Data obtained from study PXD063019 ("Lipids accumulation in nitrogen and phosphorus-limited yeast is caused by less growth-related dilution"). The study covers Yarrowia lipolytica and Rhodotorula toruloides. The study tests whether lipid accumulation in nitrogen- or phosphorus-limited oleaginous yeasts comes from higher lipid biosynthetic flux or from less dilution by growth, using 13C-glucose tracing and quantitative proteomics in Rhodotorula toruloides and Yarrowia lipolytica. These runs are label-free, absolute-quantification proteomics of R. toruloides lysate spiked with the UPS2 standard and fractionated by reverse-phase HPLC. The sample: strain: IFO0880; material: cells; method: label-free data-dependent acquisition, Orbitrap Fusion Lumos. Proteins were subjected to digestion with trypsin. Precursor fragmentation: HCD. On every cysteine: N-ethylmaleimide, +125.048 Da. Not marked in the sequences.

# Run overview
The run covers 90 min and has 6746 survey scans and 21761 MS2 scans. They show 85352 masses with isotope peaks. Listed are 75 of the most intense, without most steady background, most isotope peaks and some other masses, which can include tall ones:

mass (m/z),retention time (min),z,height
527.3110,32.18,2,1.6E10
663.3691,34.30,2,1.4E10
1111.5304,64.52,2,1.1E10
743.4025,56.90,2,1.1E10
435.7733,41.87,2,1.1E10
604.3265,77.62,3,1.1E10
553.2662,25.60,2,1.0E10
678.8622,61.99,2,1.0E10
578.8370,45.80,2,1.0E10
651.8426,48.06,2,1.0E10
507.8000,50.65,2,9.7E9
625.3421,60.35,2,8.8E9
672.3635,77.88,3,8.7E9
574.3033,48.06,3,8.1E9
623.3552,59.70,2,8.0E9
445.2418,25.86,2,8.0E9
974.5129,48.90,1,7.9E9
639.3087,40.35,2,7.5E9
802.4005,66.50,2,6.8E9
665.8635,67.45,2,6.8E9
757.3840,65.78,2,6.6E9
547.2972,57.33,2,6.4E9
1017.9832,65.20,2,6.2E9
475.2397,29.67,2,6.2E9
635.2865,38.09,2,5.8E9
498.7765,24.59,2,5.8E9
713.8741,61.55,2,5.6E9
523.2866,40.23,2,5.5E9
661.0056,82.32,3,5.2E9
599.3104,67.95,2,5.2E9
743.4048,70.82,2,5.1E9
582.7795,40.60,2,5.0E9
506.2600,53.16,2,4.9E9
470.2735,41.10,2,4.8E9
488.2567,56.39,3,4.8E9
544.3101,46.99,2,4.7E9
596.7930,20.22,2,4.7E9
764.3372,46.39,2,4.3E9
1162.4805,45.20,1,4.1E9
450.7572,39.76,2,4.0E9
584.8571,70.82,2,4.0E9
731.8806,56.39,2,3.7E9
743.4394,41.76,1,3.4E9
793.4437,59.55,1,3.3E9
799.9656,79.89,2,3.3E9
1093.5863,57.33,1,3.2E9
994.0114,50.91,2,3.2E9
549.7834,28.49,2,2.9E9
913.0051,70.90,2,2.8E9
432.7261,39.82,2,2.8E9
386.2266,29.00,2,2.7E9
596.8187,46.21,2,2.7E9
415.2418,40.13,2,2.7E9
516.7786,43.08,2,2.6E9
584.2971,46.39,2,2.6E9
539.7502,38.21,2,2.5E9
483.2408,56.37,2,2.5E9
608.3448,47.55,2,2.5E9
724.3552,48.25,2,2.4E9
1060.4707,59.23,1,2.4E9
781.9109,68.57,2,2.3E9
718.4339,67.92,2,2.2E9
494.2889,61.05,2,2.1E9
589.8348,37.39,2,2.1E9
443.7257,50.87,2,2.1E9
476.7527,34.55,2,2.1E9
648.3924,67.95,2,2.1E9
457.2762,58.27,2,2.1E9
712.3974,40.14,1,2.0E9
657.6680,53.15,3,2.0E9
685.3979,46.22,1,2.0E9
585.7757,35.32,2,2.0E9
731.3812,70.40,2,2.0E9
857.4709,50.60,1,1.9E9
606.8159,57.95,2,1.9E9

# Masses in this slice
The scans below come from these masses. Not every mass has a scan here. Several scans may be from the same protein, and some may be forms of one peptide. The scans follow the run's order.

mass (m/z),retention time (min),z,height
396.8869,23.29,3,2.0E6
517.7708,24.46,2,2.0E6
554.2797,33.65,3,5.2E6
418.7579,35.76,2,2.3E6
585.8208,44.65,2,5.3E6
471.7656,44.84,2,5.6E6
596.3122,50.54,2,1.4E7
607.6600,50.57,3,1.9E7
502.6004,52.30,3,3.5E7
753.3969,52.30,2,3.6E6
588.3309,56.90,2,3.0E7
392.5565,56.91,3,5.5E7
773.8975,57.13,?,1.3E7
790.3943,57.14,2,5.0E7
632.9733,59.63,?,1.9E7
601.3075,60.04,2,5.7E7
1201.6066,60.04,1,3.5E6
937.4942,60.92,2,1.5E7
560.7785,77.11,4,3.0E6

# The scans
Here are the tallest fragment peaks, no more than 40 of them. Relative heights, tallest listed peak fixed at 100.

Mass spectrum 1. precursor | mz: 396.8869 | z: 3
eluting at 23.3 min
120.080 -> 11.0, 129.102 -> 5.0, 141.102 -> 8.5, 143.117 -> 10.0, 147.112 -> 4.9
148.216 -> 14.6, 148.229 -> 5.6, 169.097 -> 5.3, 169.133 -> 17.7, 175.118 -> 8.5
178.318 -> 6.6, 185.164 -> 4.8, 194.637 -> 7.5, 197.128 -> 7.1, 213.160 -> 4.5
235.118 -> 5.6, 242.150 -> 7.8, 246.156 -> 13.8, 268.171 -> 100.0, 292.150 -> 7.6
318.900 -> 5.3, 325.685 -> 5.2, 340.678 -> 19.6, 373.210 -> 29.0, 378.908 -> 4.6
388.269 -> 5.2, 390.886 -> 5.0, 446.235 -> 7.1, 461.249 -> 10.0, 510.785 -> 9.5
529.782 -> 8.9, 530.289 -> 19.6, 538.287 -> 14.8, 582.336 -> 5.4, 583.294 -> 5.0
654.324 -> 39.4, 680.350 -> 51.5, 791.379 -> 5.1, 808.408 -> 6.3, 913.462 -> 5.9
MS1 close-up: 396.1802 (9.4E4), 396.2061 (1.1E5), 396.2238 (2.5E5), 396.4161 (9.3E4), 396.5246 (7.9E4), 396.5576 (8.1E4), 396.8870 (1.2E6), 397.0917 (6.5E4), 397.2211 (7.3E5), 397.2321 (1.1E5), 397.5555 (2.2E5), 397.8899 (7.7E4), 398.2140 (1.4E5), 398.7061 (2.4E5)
Possible sequences:
* APVLQPHEAAR (0.99)
Fragment ions: [(141.10, "a2"), (169.10, "b2"), (169.13, "internal-PV-CO"), (175.12, "y1"), (185.16, "internal-VL-CO"), (197.13, "internal-PV"), (213.16, "internal-VL"), (235.12, "internal-PH"), (242.15, "internal-LQ"), (246.16, "y2"), (292.15, "y5++"), (340.68, "y6++"), (373.21, "y10+++"), (390.89, "precursor-H2O+++"), (446.24, "y4"), (461.25, "y8++"), (510.79, "y9++"), (583.29, "y5"), (680.35, "y6"), (791.38, "y7-NH3"), (808.41, "y7")]

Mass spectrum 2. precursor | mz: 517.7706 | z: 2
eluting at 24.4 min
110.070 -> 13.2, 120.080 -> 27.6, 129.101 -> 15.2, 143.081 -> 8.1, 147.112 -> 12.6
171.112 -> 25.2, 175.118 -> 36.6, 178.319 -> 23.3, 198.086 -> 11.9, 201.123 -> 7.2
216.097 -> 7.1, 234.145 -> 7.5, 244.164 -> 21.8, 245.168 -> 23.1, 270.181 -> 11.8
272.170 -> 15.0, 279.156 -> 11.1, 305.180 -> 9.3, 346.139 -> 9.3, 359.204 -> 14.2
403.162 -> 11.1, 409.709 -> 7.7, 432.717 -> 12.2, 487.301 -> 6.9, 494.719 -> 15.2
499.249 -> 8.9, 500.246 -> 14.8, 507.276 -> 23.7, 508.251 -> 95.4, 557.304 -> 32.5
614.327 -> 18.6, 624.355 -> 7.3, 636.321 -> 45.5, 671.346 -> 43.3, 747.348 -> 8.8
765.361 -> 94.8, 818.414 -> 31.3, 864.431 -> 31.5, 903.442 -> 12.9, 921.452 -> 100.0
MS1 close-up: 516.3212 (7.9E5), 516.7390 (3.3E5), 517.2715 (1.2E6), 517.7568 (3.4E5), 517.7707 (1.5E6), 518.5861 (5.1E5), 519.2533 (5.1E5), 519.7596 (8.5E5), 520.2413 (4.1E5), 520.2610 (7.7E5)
Possible sequences:
* LGVEETTASK (0.99)
Fragment ions: [(129.10, "y1-H2O"), (147.11, "y1"), (171.11, "b2"), (234.15, "y2"), (270.18, "b3"), (305.18, "y3"), (432.72, "y8++"), (507.28, "y5"), (636.32, "y6"), (747.35, "y7-H2O"), (765.36, "y7"), (864.43, "y8"), (903.44, "y9-H2O"), (921.45, "y9")]

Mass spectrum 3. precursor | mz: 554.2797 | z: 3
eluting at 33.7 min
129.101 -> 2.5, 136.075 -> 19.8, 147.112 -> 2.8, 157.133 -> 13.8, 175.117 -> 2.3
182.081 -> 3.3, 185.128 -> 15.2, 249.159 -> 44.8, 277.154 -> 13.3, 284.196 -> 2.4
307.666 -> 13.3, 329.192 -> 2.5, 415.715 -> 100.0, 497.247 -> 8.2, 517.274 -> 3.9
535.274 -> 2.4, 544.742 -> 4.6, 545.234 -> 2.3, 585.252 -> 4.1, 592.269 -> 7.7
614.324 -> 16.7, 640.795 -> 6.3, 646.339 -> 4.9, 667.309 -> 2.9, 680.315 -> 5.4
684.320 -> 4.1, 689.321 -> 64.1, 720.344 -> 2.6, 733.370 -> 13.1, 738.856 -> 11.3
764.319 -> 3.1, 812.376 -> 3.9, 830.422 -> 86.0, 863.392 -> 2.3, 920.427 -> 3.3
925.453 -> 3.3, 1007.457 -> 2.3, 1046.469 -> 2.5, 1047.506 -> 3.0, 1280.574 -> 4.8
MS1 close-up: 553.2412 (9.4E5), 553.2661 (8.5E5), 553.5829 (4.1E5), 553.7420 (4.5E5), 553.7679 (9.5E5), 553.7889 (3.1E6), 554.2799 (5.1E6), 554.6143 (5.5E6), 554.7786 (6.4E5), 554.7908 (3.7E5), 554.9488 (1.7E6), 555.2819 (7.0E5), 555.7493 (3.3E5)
Possible sequences:
* ALVPPHDDTTPTSPGR (0.99)
Fragment ions: [(157.13, "a2"), (175.12, "y1"), (185.13, "b2"), (284.20, "b3"), (307.67, "y6++"), (329.19, "y3"), (517.27, "y5"), (592.27, "y11++"), (614.32, "y6"), (640.80, "y12++"), (680.32, "y13-H2O++"), (689.32, "y13++"), (738.86, "y14++"), (1046.47, "y10"), (1047.51, "b10"), (1280.57, "y12")]

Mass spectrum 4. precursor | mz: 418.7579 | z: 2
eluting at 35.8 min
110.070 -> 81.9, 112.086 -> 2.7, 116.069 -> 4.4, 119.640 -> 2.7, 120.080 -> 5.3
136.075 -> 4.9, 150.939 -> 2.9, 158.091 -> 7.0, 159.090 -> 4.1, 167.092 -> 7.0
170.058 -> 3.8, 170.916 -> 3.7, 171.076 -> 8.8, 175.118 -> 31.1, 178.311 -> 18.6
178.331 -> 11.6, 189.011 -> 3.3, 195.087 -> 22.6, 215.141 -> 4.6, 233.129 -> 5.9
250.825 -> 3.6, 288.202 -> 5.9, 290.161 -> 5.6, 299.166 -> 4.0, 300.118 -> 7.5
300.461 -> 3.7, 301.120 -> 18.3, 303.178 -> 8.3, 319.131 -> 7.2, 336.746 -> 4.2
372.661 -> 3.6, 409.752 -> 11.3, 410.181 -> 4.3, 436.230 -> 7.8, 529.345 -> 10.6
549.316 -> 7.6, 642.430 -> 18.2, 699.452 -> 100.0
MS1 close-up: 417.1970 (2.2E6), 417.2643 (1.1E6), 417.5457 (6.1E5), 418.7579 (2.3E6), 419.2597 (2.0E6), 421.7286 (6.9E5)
Possible sequences:
* HGLQILR (0.99)
Fragment ions: [(110.07, "immonium H"), (112.09, "immonium R-NH3"), (158.09, "y1-NH3"), (167.09, "a2"), (175.12, "y1"), (195.09, "b2"), (288.20, "y2"), (290.16, "b3-H2O"), (409.75, "precursor-H2O++"), (436.23, "b4"), (529.35, "y4"), (549.32, "b5"), (642.43, "y5"), (699.45, "y6")]

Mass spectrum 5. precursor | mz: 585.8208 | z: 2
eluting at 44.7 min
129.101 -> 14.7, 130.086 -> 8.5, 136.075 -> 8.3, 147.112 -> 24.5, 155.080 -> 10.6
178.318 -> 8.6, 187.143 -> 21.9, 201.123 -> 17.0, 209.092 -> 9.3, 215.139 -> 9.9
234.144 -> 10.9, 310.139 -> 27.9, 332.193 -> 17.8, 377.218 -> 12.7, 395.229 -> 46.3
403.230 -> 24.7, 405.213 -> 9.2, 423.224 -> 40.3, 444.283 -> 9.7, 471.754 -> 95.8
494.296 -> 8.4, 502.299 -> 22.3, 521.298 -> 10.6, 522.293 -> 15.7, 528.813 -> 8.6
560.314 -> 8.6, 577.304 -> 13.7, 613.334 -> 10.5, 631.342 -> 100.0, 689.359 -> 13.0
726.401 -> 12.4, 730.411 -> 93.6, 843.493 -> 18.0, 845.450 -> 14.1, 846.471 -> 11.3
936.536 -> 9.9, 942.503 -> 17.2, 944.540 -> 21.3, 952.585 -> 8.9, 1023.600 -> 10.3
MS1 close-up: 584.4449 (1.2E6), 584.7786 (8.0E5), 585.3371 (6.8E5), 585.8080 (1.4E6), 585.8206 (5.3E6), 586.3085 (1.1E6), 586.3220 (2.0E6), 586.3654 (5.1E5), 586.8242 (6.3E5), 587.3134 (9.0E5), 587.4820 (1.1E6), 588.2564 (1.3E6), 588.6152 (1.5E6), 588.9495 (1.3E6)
Possible sequences:
* EPTLVEVAGQK (0.99)
Fragment ions: [(129.10, "y1-H2O"), (130.09, "y1-NH3"), (147.11, "y1"), (187.14, "internal-TL-CO"), (209.09, "b2-H2O"), (215.14, "internal-TL"), (310.14, "b3-H2O"), (332.19, "y3"), (403.23, "y4"), (423.22, "b4-H2O"), (502.30, "y5"), (521.30, "y10++"), (522.29, "b5-H2O"), (577.30, "precursor-NH3++"), (613.33, "y6-H2O"), (631.34, "y6"), (730.41, "y7"), (843.49, "y8"), (944.54, "y9")]

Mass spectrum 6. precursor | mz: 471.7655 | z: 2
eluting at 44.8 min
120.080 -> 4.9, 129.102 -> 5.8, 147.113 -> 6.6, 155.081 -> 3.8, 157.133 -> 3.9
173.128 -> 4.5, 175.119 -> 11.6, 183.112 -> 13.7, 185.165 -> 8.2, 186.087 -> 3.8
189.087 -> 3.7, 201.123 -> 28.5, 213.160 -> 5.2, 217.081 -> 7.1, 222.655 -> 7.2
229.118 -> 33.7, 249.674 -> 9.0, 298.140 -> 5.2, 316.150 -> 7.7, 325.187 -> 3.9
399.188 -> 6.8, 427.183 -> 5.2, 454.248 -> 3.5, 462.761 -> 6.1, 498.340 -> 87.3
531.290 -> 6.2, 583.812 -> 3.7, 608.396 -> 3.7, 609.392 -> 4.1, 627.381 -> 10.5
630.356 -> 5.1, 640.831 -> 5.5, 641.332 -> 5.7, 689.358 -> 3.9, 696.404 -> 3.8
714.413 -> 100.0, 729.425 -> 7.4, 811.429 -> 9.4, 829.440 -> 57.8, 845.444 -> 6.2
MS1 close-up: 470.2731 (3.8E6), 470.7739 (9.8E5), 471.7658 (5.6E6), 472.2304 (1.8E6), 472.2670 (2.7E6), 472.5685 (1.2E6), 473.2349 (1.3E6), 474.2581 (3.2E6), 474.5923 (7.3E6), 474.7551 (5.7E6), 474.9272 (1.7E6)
Possible sequences:
* LDSEPLLR (0.99)
Fragment ions: [(175.12, "y1"), (189.09, "internal-SE-CO"), (201.12, "a2"), (217.08, "internal-SE"), (229.12, "b2"), (249.67, "y4++"), (298.14, "b3-H2O"), (316.15, "b3"), (427.18, "b4-H2O"), (462.76, "precursor-H2O++"), (498.34, "y4"), (627.38, "y5"), (696.40, "y6-H2O"), (714.41, "y6"), (811.43, "y7-H2O"), (829.44, "y7")]

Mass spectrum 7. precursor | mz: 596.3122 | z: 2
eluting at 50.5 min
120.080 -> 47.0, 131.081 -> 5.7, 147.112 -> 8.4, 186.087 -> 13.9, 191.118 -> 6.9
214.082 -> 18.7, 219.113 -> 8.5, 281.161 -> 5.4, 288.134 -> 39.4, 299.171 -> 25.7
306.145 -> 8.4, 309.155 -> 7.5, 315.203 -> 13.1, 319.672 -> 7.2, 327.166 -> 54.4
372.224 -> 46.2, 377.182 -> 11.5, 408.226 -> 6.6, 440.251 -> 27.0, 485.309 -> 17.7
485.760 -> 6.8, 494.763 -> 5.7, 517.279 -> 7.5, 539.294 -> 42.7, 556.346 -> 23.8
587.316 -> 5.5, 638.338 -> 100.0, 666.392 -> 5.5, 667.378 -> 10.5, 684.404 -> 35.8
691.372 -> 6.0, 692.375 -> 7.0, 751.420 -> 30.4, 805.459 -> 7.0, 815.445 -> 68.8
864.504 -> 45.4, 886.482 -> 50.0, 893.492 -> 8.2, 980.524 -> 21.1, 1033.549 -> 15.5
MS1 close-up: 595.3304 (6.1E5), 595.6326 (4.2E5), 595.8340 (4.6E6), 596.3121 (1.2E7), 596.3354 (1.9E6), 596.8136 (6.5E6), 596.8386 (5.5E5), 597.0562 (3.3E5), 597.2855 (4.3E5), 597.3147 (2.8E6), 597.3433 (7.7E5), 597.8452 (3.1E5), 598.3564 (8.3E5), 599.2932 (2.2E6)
Possible sequences:
* GTFAMQAIGPAK (0.99)
Fragment ions: [(120.08, "immonium F"), (131.08, "a2"), (147.11, "y1"), (191.12, "internal-FA-CO"), (219.11, "internal-FA"), (288.13, "b3-H2O"), (306.15, "b3"), (315.20, "y3"), (372.22, "y4"), (377.18, "b4"), (408.23, "y8++"), (485.31, "y5"), (517.28, "y10++"), (556.35, "y6"), (667.38, "y7-NH3"), (684.40, "y7"), (815.45, "y8"), (886.48, "y9"), (1033.55, "y10")]

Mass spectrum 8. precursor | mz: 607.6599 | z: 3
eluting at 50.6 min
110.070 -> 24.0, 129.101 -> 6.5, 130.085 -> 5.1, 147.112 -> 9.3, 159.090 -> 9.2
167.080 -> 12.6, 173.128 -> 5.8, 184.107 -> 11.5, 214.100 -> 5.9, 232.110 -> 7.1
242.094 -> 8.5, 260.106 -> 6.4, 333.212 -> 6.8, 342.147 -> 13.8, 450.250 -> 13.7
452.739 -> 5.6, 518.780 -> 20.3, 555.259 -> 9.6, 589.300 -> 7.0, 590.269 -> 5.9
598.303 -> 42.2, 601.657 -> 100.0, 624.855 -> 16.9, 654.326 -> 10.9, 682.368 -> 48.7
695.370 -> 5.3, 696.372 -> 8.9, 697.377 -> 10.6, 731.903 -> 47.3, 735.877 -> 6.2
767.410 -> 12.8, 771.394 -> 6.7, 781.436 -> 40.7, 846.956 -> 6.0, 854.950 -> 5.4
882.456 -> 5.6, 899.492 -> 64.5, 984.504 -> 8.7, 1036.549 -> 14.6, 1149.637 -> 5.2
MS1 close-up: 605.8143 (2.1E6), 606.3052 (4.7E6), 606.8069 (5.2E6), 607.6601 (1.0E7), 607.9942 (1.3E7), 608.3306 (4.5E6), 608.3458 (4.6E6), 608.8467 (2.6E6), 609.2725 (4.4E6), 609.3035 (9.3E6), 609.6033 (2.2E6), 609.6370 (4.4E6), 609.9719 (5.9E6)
Possible sequences:
* QMVVDVLHPTRPN[+0.9840]VSK (0.95)
Fragment ions: [(110.07, "immonium H"), (129.10, "y1-H2O"), (130.09, "y1-NH3"), (147.11, "y1"), (232.11, "a2"), (242.09, "b2-H2O"), (260.11, "b2"), (333.21, "y3"), (342.15, "b3-NH3"), (450.25, "y8++"), (452.74, "b8-H2O++"), (518.78, "y9++"), (555.26, "b5-H2O"), (601.66, "precursor-H2O+++"), (624.86, "y11++"), (654.33, "b6-H2O"), (682.37, "y12++"), (731.90, "y13++"), (735.88, "b13-H2O++"), (767.41, "b7-H2O"), (781.44, "y14++"), (846.96, "y15++"), (899.49, "y8"), (1036.55, "y9"), (1149.64, "y10")]

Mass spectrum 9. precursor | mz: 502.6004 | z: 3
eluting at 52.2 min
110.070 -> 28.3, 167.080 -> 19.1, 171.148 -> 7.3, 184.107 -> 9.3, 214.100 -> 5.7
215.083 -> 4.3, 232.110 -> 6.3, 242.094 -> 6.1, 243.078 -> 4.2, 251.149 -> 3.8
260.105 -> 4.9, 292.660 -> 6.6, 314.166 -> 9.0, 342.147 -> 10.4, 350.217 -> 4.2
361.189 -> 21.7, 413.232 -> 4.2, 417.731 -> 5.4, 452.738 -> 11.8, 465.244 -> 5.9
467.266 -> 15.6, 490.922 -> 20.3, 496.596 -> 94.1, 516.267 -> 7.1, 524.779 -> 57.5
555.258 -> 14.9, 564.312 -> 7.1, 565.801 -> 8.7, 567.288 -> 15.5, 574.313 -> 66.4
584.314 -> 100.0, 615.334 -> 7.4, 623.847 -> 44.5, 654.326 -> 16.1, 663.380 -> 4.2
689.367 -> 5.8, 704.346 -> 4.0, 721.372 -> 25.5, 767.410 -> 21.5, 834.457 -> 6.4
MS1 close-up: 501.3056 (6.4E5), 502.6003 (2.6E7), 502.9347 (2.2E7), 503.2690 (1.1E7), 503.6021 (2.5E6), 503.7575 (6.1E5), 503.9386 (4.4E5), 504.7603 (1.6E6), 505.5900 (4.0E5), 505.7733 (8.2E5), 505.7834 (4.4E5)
Relative to scan 8, this peptide measures about 315.18 Da lighter. The peaks in common include that scan's b2. Moved by the same mass, divided by the ion's charge: scan 8's y8 to 584.31 (y5 here), y8++ to 292.66 (y5++ here), y9 to 721.37 (y6 here), y9++ to 361.19 (y6++ here), y10 to 834.46 (y7 here).
Possible sequences:
* QMVVDVLHPTRPN (0.99)
Fragment ions: [(110.07, "immonium H"), (232.11, "a2"), (242.09, "b2-H2O"), (243.08, "b2-NH3"), (251.15, "internal-LH"), (260.11, "b2"), (292.66, "y5++"), (342.15, "b3-NH3"), (350.22, "internal-VLH"), (361.19, "y6++"), (417.73, "y7++"), (452.74, "b8-H2O++"), (465.24, "internal-DVLH"), (467.27, "y8++"), (496.60, "precursor-H2O+++"), (516.27, "y9-NH3++"), (524.78, "y9++"), (555.26, "b5-H2O"), (565.80, "y10-NH3++"), (567.29, "y5-NH3"), (574.31, "y10++"), (584.31, "y5"), (615.33, "y11-NH3++"), (623.85, "y11++"), (654.33, "b6-H2O"), (689.37, "y12++"), (704.35, "y6-NH3"), (721.37, "y6"), (767.41, "b7-H2O"), (834.46, "y7")]

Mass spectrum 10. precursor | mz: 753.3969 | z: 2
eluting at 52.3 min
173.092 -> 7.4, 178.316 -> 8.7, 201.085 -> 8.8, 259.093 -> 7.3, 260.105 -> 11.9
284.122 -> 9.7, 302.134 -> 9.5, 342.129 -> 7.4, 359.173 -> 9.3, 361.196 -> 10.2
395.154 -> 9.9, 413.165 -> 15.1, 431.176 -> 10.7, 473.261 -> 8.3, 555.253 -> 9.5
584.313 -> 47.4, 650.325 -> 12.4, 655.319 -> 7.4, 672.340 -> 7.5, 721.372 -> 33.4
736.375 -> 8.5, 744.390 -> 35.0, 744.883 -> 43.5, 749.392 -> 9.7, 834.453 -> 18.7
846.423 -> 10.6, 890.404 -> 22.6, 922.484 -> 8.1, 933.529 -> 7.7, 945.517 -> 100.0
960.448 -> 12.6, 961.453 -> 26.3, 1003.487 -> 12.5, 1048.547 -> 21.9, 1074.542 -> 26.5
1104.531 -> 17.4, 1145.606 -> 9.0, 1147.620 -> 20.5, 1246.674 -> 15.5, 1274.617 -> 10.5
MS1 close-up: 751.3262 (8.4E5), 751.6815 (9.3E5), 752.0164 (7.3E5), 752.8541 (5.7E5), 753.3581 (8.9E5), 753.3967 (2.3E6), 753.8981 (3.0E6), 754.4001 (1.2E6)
Same neutral mass as scan 9, at another charge and at about the same time. Shared peaks include scan 9's b2, y5, y6, y6++ and y7.
Possible sequences:
* QMVVDVLHPTRPN (0.99)
Fragment ions: [(260.11, "b2"), (359.17, "b3"), (361.20, "y6++"), (555.25, "b5-H2O"), (584.31, "y5"), (655.32, "b6-NH3"), (672.34, "b6"), (721.37, "y6"), (744.39, "precursor-H2O++"), (744.88, "precursor-NH3++"), (834.45, "y7"), (922.48, "b8"), (933.53, "y8"), (1048.55, "y9"), (1147.62, "y10"), (1246.67, "y11")]

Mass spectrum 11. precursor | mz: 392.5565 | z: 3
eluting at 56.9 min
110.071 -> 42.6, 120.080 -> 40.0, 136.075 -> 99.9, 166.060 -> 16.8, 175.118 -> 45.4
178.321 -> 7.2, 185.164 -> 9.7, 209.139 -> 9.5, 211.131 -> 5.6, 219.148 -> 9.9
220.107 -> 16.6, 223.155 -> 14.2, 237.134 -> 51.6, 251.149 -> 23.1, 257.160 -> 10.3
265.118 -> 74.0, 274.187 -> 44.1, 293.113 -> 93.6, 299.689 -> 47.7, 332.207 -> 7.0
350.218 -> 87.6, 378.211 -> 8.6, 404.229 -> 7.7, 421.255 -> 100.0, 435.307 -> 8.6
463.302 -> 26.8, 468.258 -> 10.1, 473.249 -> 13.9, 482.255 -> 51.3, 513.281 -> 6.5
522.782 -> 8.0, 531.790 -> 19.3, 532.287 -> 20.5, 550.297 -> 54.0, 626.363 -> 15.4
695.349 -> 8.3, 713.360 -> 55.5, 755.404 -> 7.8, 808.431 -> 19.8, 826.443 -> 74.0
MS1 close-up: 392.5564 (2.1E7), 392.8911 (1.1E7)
Possible sequences:
* LVHLYEFVR (0.99)
Fragment ions: [(110.07, "immonium H"), (120.08, "immonium F"), (136.08, "immonium Y"), (175.12, "y1"), (185.16, "a2"), (209.14, "internal-VH-CO"), (211.13, "y3++"), (223.16, "internal-HL-CO"), (237.13, "internal-VH"), (251.15, "internal-HL"), (257.16, "y2-NH3"), (265.12, "internal-YE-CO"), (274.19, "y2"), (293.11, "internal-YE"), (332.21, "b3-H2O"), (350.22, "b3"), (378.21, "b6++"), (404.23, "y3-NH3"), (421.26, "y3"), (435.31, "a4"), (463.30, "b4"), (473.25, "y7-H2O++"), (482.26, "y7++"), (513.28, "internal-VHLY"), (522.78, "y8-H2O++"), (531.79, "y8++"), (532.29, "y4-H2O"), (550.30, "y4"), (626.36, "b5"), (695.35, "y5-H2O"), (713.36, "y5"), (755.40, "b6"), (808.43, "y6-H2O"), (826.44, "y6")]

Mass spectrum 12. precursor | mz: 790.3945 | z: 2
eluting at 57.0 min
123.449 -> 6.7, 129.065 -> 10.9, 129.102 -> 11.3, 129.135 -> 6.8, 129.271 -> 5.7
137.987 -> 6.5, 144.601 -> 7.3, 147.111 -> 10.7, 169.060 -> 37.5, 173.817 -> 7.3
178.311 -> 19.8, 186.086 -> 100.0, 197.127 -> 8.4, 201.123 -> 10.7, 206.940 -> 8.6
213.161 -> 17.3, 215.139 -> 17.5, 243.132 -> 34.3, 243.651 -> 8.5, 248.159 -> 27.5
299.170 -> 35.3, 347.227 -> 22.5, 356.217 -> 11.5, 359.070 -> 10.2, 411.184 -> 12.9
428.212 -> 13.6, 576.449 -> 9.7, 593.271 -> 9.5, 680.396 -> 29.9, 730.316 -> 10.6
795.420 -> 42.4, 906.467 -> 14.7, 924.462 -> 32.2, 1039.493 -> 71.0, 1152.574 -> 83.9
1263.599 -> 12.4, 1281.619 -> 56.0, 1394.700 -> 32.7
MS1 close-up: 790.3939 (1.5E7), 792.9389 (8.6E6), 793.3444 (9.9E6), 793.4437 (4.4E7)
Possible sequences:
* GAAVELKTEEEGSFL (0.80)
Fragment ions: [(129.07, "b2"), (299.17, "b4"), (428.21, "b5"), (1039.49, "y9"), (1152.57, "y10"), (1263.60, "y11-H2O"), (1281.62, "y11")]

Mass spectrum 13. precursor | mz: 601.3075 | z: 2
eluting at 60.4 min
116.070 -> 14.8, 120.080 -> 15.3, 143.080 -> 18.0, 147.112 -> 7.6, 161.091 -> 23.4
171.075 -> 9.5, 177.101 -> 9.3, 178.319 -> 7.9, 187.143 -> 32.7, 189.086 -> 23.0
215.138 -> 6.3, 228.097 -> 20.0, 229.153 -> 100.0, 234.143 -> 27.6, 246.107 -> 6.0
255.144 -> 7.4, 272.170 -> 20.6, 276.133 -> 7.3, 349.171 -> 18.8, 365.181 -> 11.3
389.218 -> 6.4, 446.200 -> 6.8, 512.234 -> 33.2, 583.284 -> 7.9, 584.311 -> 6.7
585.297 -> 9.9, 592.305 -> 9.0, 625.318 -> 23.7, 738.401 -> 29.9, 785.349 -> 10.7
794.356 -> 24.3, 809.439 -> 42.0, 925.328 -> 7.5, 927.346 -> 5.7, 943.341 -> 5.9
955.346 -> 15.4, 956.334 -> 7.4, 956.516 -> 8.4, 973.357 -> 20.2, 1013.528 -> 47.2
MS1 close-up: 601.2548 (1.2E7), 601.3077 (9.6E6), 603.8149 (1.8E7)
Possible sequences:
* STGFALIYDSK (0.99)
Fragment ions: [(120.08, "immonium F"), (147.11, "y1"), (161.09, "a2"), (171.08, "b2-H2O"), (189.09, "b2"), (228.10, "b3-H2O"), (234.14, "y2"), (246.11, "b3"), (276.13, "internal-GFA"), (349.17, "y3"), (389.22, "internal-GFAL"), (446.20, "b5-H2O"), (512.23, "y4"), (592.31, "precursor-H2O++"), (625.32, "y5"), (738.40, "y6"), (809.44, "y7"), (1013.53, "y9")]

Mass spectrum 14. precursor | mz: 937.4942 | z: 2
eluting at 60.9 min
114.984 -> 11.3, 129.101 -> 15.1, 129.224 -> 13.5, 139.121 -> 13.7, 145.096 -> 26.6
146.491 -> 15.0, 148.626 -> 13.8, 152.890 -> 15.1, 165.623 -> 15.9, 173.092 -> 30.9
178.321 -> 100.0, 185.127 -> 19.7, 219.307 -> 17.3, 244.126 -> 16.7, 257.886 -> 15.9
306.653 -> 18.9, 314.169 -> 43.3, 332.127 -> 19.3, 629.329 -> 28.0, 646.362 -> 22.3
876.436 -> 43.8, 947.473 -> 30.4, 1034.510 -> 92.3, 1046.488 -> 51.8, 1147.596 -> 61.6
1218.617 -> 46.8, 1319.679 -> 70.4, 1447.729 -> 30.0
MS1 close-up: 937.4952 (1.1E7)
Possible sequences:
* IAELQTALSATEGGVGGTAK (0.99)
Fragment ions: [(129.10, "y1-H2O"), (145.10, "internal-TA-CO"), (173.09, "internal-TA"), (185.13, "b2"), (314.17, "b3"), (629.33, "y8-NH3"), (876.44, "y10"), (947.47, "y11"), (1034.51, "y12"), (1147.60, "y13"), (1218.62, "y14"), (1319.68, "y15"), (1447.73, "y16")]

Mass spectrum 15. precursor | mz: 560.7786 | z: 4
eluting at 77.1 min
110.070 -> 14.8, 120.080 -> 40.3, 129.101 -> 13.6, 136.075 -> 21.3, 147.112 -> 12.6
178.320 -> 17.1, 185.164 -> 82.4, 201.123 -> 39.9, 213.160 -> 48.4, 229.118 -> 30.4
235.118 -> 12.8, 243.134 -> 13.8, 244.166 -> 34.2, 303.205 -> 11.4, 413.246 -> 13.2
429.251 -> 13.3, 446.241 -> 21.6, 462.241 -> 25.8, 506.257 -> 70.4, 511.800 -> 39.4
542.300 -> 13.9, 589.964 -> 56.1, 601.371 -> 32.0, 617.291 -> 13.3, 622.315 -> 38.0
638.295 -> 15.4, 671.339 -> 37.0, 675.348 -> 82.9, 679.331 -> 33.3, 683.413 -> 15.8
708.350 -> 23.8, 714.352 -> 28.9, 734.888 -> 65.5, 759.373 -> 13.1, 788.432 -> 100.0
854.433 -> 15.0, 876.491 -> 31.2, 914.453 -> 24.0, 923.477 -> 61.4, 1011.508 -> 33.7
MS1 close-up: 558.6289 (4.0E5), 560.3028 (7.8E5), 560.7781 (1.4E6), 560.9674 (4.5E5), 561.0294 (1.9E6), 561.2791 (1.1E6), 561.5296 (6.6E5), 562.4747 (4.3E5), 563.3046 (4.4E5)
Possible sequences:
* VEFPHLIDMFPPHNAAYNK (0.90)
Fragment ions: [(110.07, "immonium H"), (120.08, "immonium F"), (129.10, "y1-H2O"), (136.08, "immonium Y"), (147.11, "y1"), (201.12, "a2"), (229.12, "b2"), (506.26, "y9++"), (589.96, "y15+++"), (622.32, "y16+++"), (671.34, "y17+++"), (714.35, "y18+++"), (759.37, "y13++"), (914.45, "y8"), (1011.51, "y9")]

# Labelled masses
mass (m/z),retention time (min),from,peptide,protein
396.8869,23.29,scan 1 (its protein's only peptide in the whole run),APVLQPHEAAR,Proteophosphoglycan ppg4 (A0A0K3CI82) (rests on one peptide)
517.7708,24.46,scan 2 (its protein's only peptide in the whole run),LGVEETTASK,BY PROTMAP: gi|472583666|gb|EMS21290.1| protein of cyclin PHO80-like protein family [Rhodosporidium toruloides NP11] gi|647403290|emb|CDR49432.1| RHTO0S26e01640g1_1 [Rhodosporidium toruloides] (A0A0K3CD95) (rests on one peptide)
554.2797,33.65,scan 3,ALVPPHDDTTPTSPGR,BY PROTMAP: gi|342320734|gb|EGU12673.1| Proteophosphoglycan ppg4 [Rhodotorula glutinis ATCC 204091] (A0A0K3C4U4)
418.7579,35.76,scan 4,HGLQILR,Retrograde transporter (A0A2T0A6M7)
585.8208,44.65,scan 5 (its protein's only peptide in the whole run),EPTLVEVAGQK,BY PROTMAP: gi|472587076|gb|EMS24575.1| succinyl-diaminopimelate desuccinylase [Rhodosporidium toruloides NP11] gi|647394738|emb|CDR35972.1| RHTO0S01e11298g1_1 [Rhodosporidium toruloides] (A0A0K3CA18) (rests on one peptide)
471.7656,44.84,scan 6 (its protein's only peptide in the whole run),LDSEPLLR,RHTO0S28e00254g1_1 (A0A061BHT3) (rests on one peptide)
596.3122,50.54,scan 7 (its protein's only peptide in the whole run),GTFAMQAIGPAK,DNA mismatch repair protein PMS1 (A0A061AWN6) (rests on one peptide)
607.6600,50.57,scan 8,QMVVDVLHPTRPN[+0.9840]VSK,RHTO0S01e07228g1_1 (A0A061AKE7)
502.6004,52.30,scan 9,QMVVDVLHPTRPN,RHTO0S01e07228g1_1 (A0A061AKE7)
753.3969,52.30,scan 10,QMVVDVLHPTRPN,RHTO0S01e07228g1_1 (A0A061AKE7)
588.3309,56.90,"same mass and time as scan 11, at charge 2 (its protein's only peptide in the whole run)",LVHLYEFVR,UBX domain-containing protein (A0A0K3CN04) (rests on one peptide)
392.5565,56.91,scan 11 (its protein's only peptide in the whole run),LVHLYEFVR,UBX domain-containing protein (A0A0K3CN04) (rests on one peptide)
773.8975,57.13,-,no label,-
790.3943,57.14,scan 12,GAAVELKTEEEGSFL (uncertain),"a variant or close relative of Retrograde transporter (A0A2T0A6M7), if the peptide is right"
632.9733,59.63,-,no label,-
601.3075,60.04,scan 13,STGFALIYDSK,RHTO0S01e07228g1_1 (A0A061AKE7)
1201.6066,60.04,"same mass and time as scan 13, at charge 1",STGFALIYDSK,RHTO0S01e07228g1_1 (A0A061AKE7)
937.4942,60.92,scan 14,IAELQTALSATEGGVGGTAK,Retrograde transporter (A0A2T0A6M7)
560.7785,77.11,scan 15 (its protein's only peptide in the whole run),VEFPHLIDMFPPHNAAYNK,Calcium-activated chloride channel-domain containing protein (A0A0K3CNF5) (rests on one peptide)

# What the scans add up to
- Scans 4 and 14: 2 peptides of Retrograde transporter (AAT19DRAFT_15239, A0A2T0A6M7). These scans cover residues 331-357 of its 1735 residues. Scan 12 may belong here too.
- Scans 8, 9, 10 and 13: 3 peptides of RHTO0S01e07228g1_1 (AAT19DRAFT_9351, A0A061AKE7). These scans cover residues 24-39 and 71-81 of its 134 residues.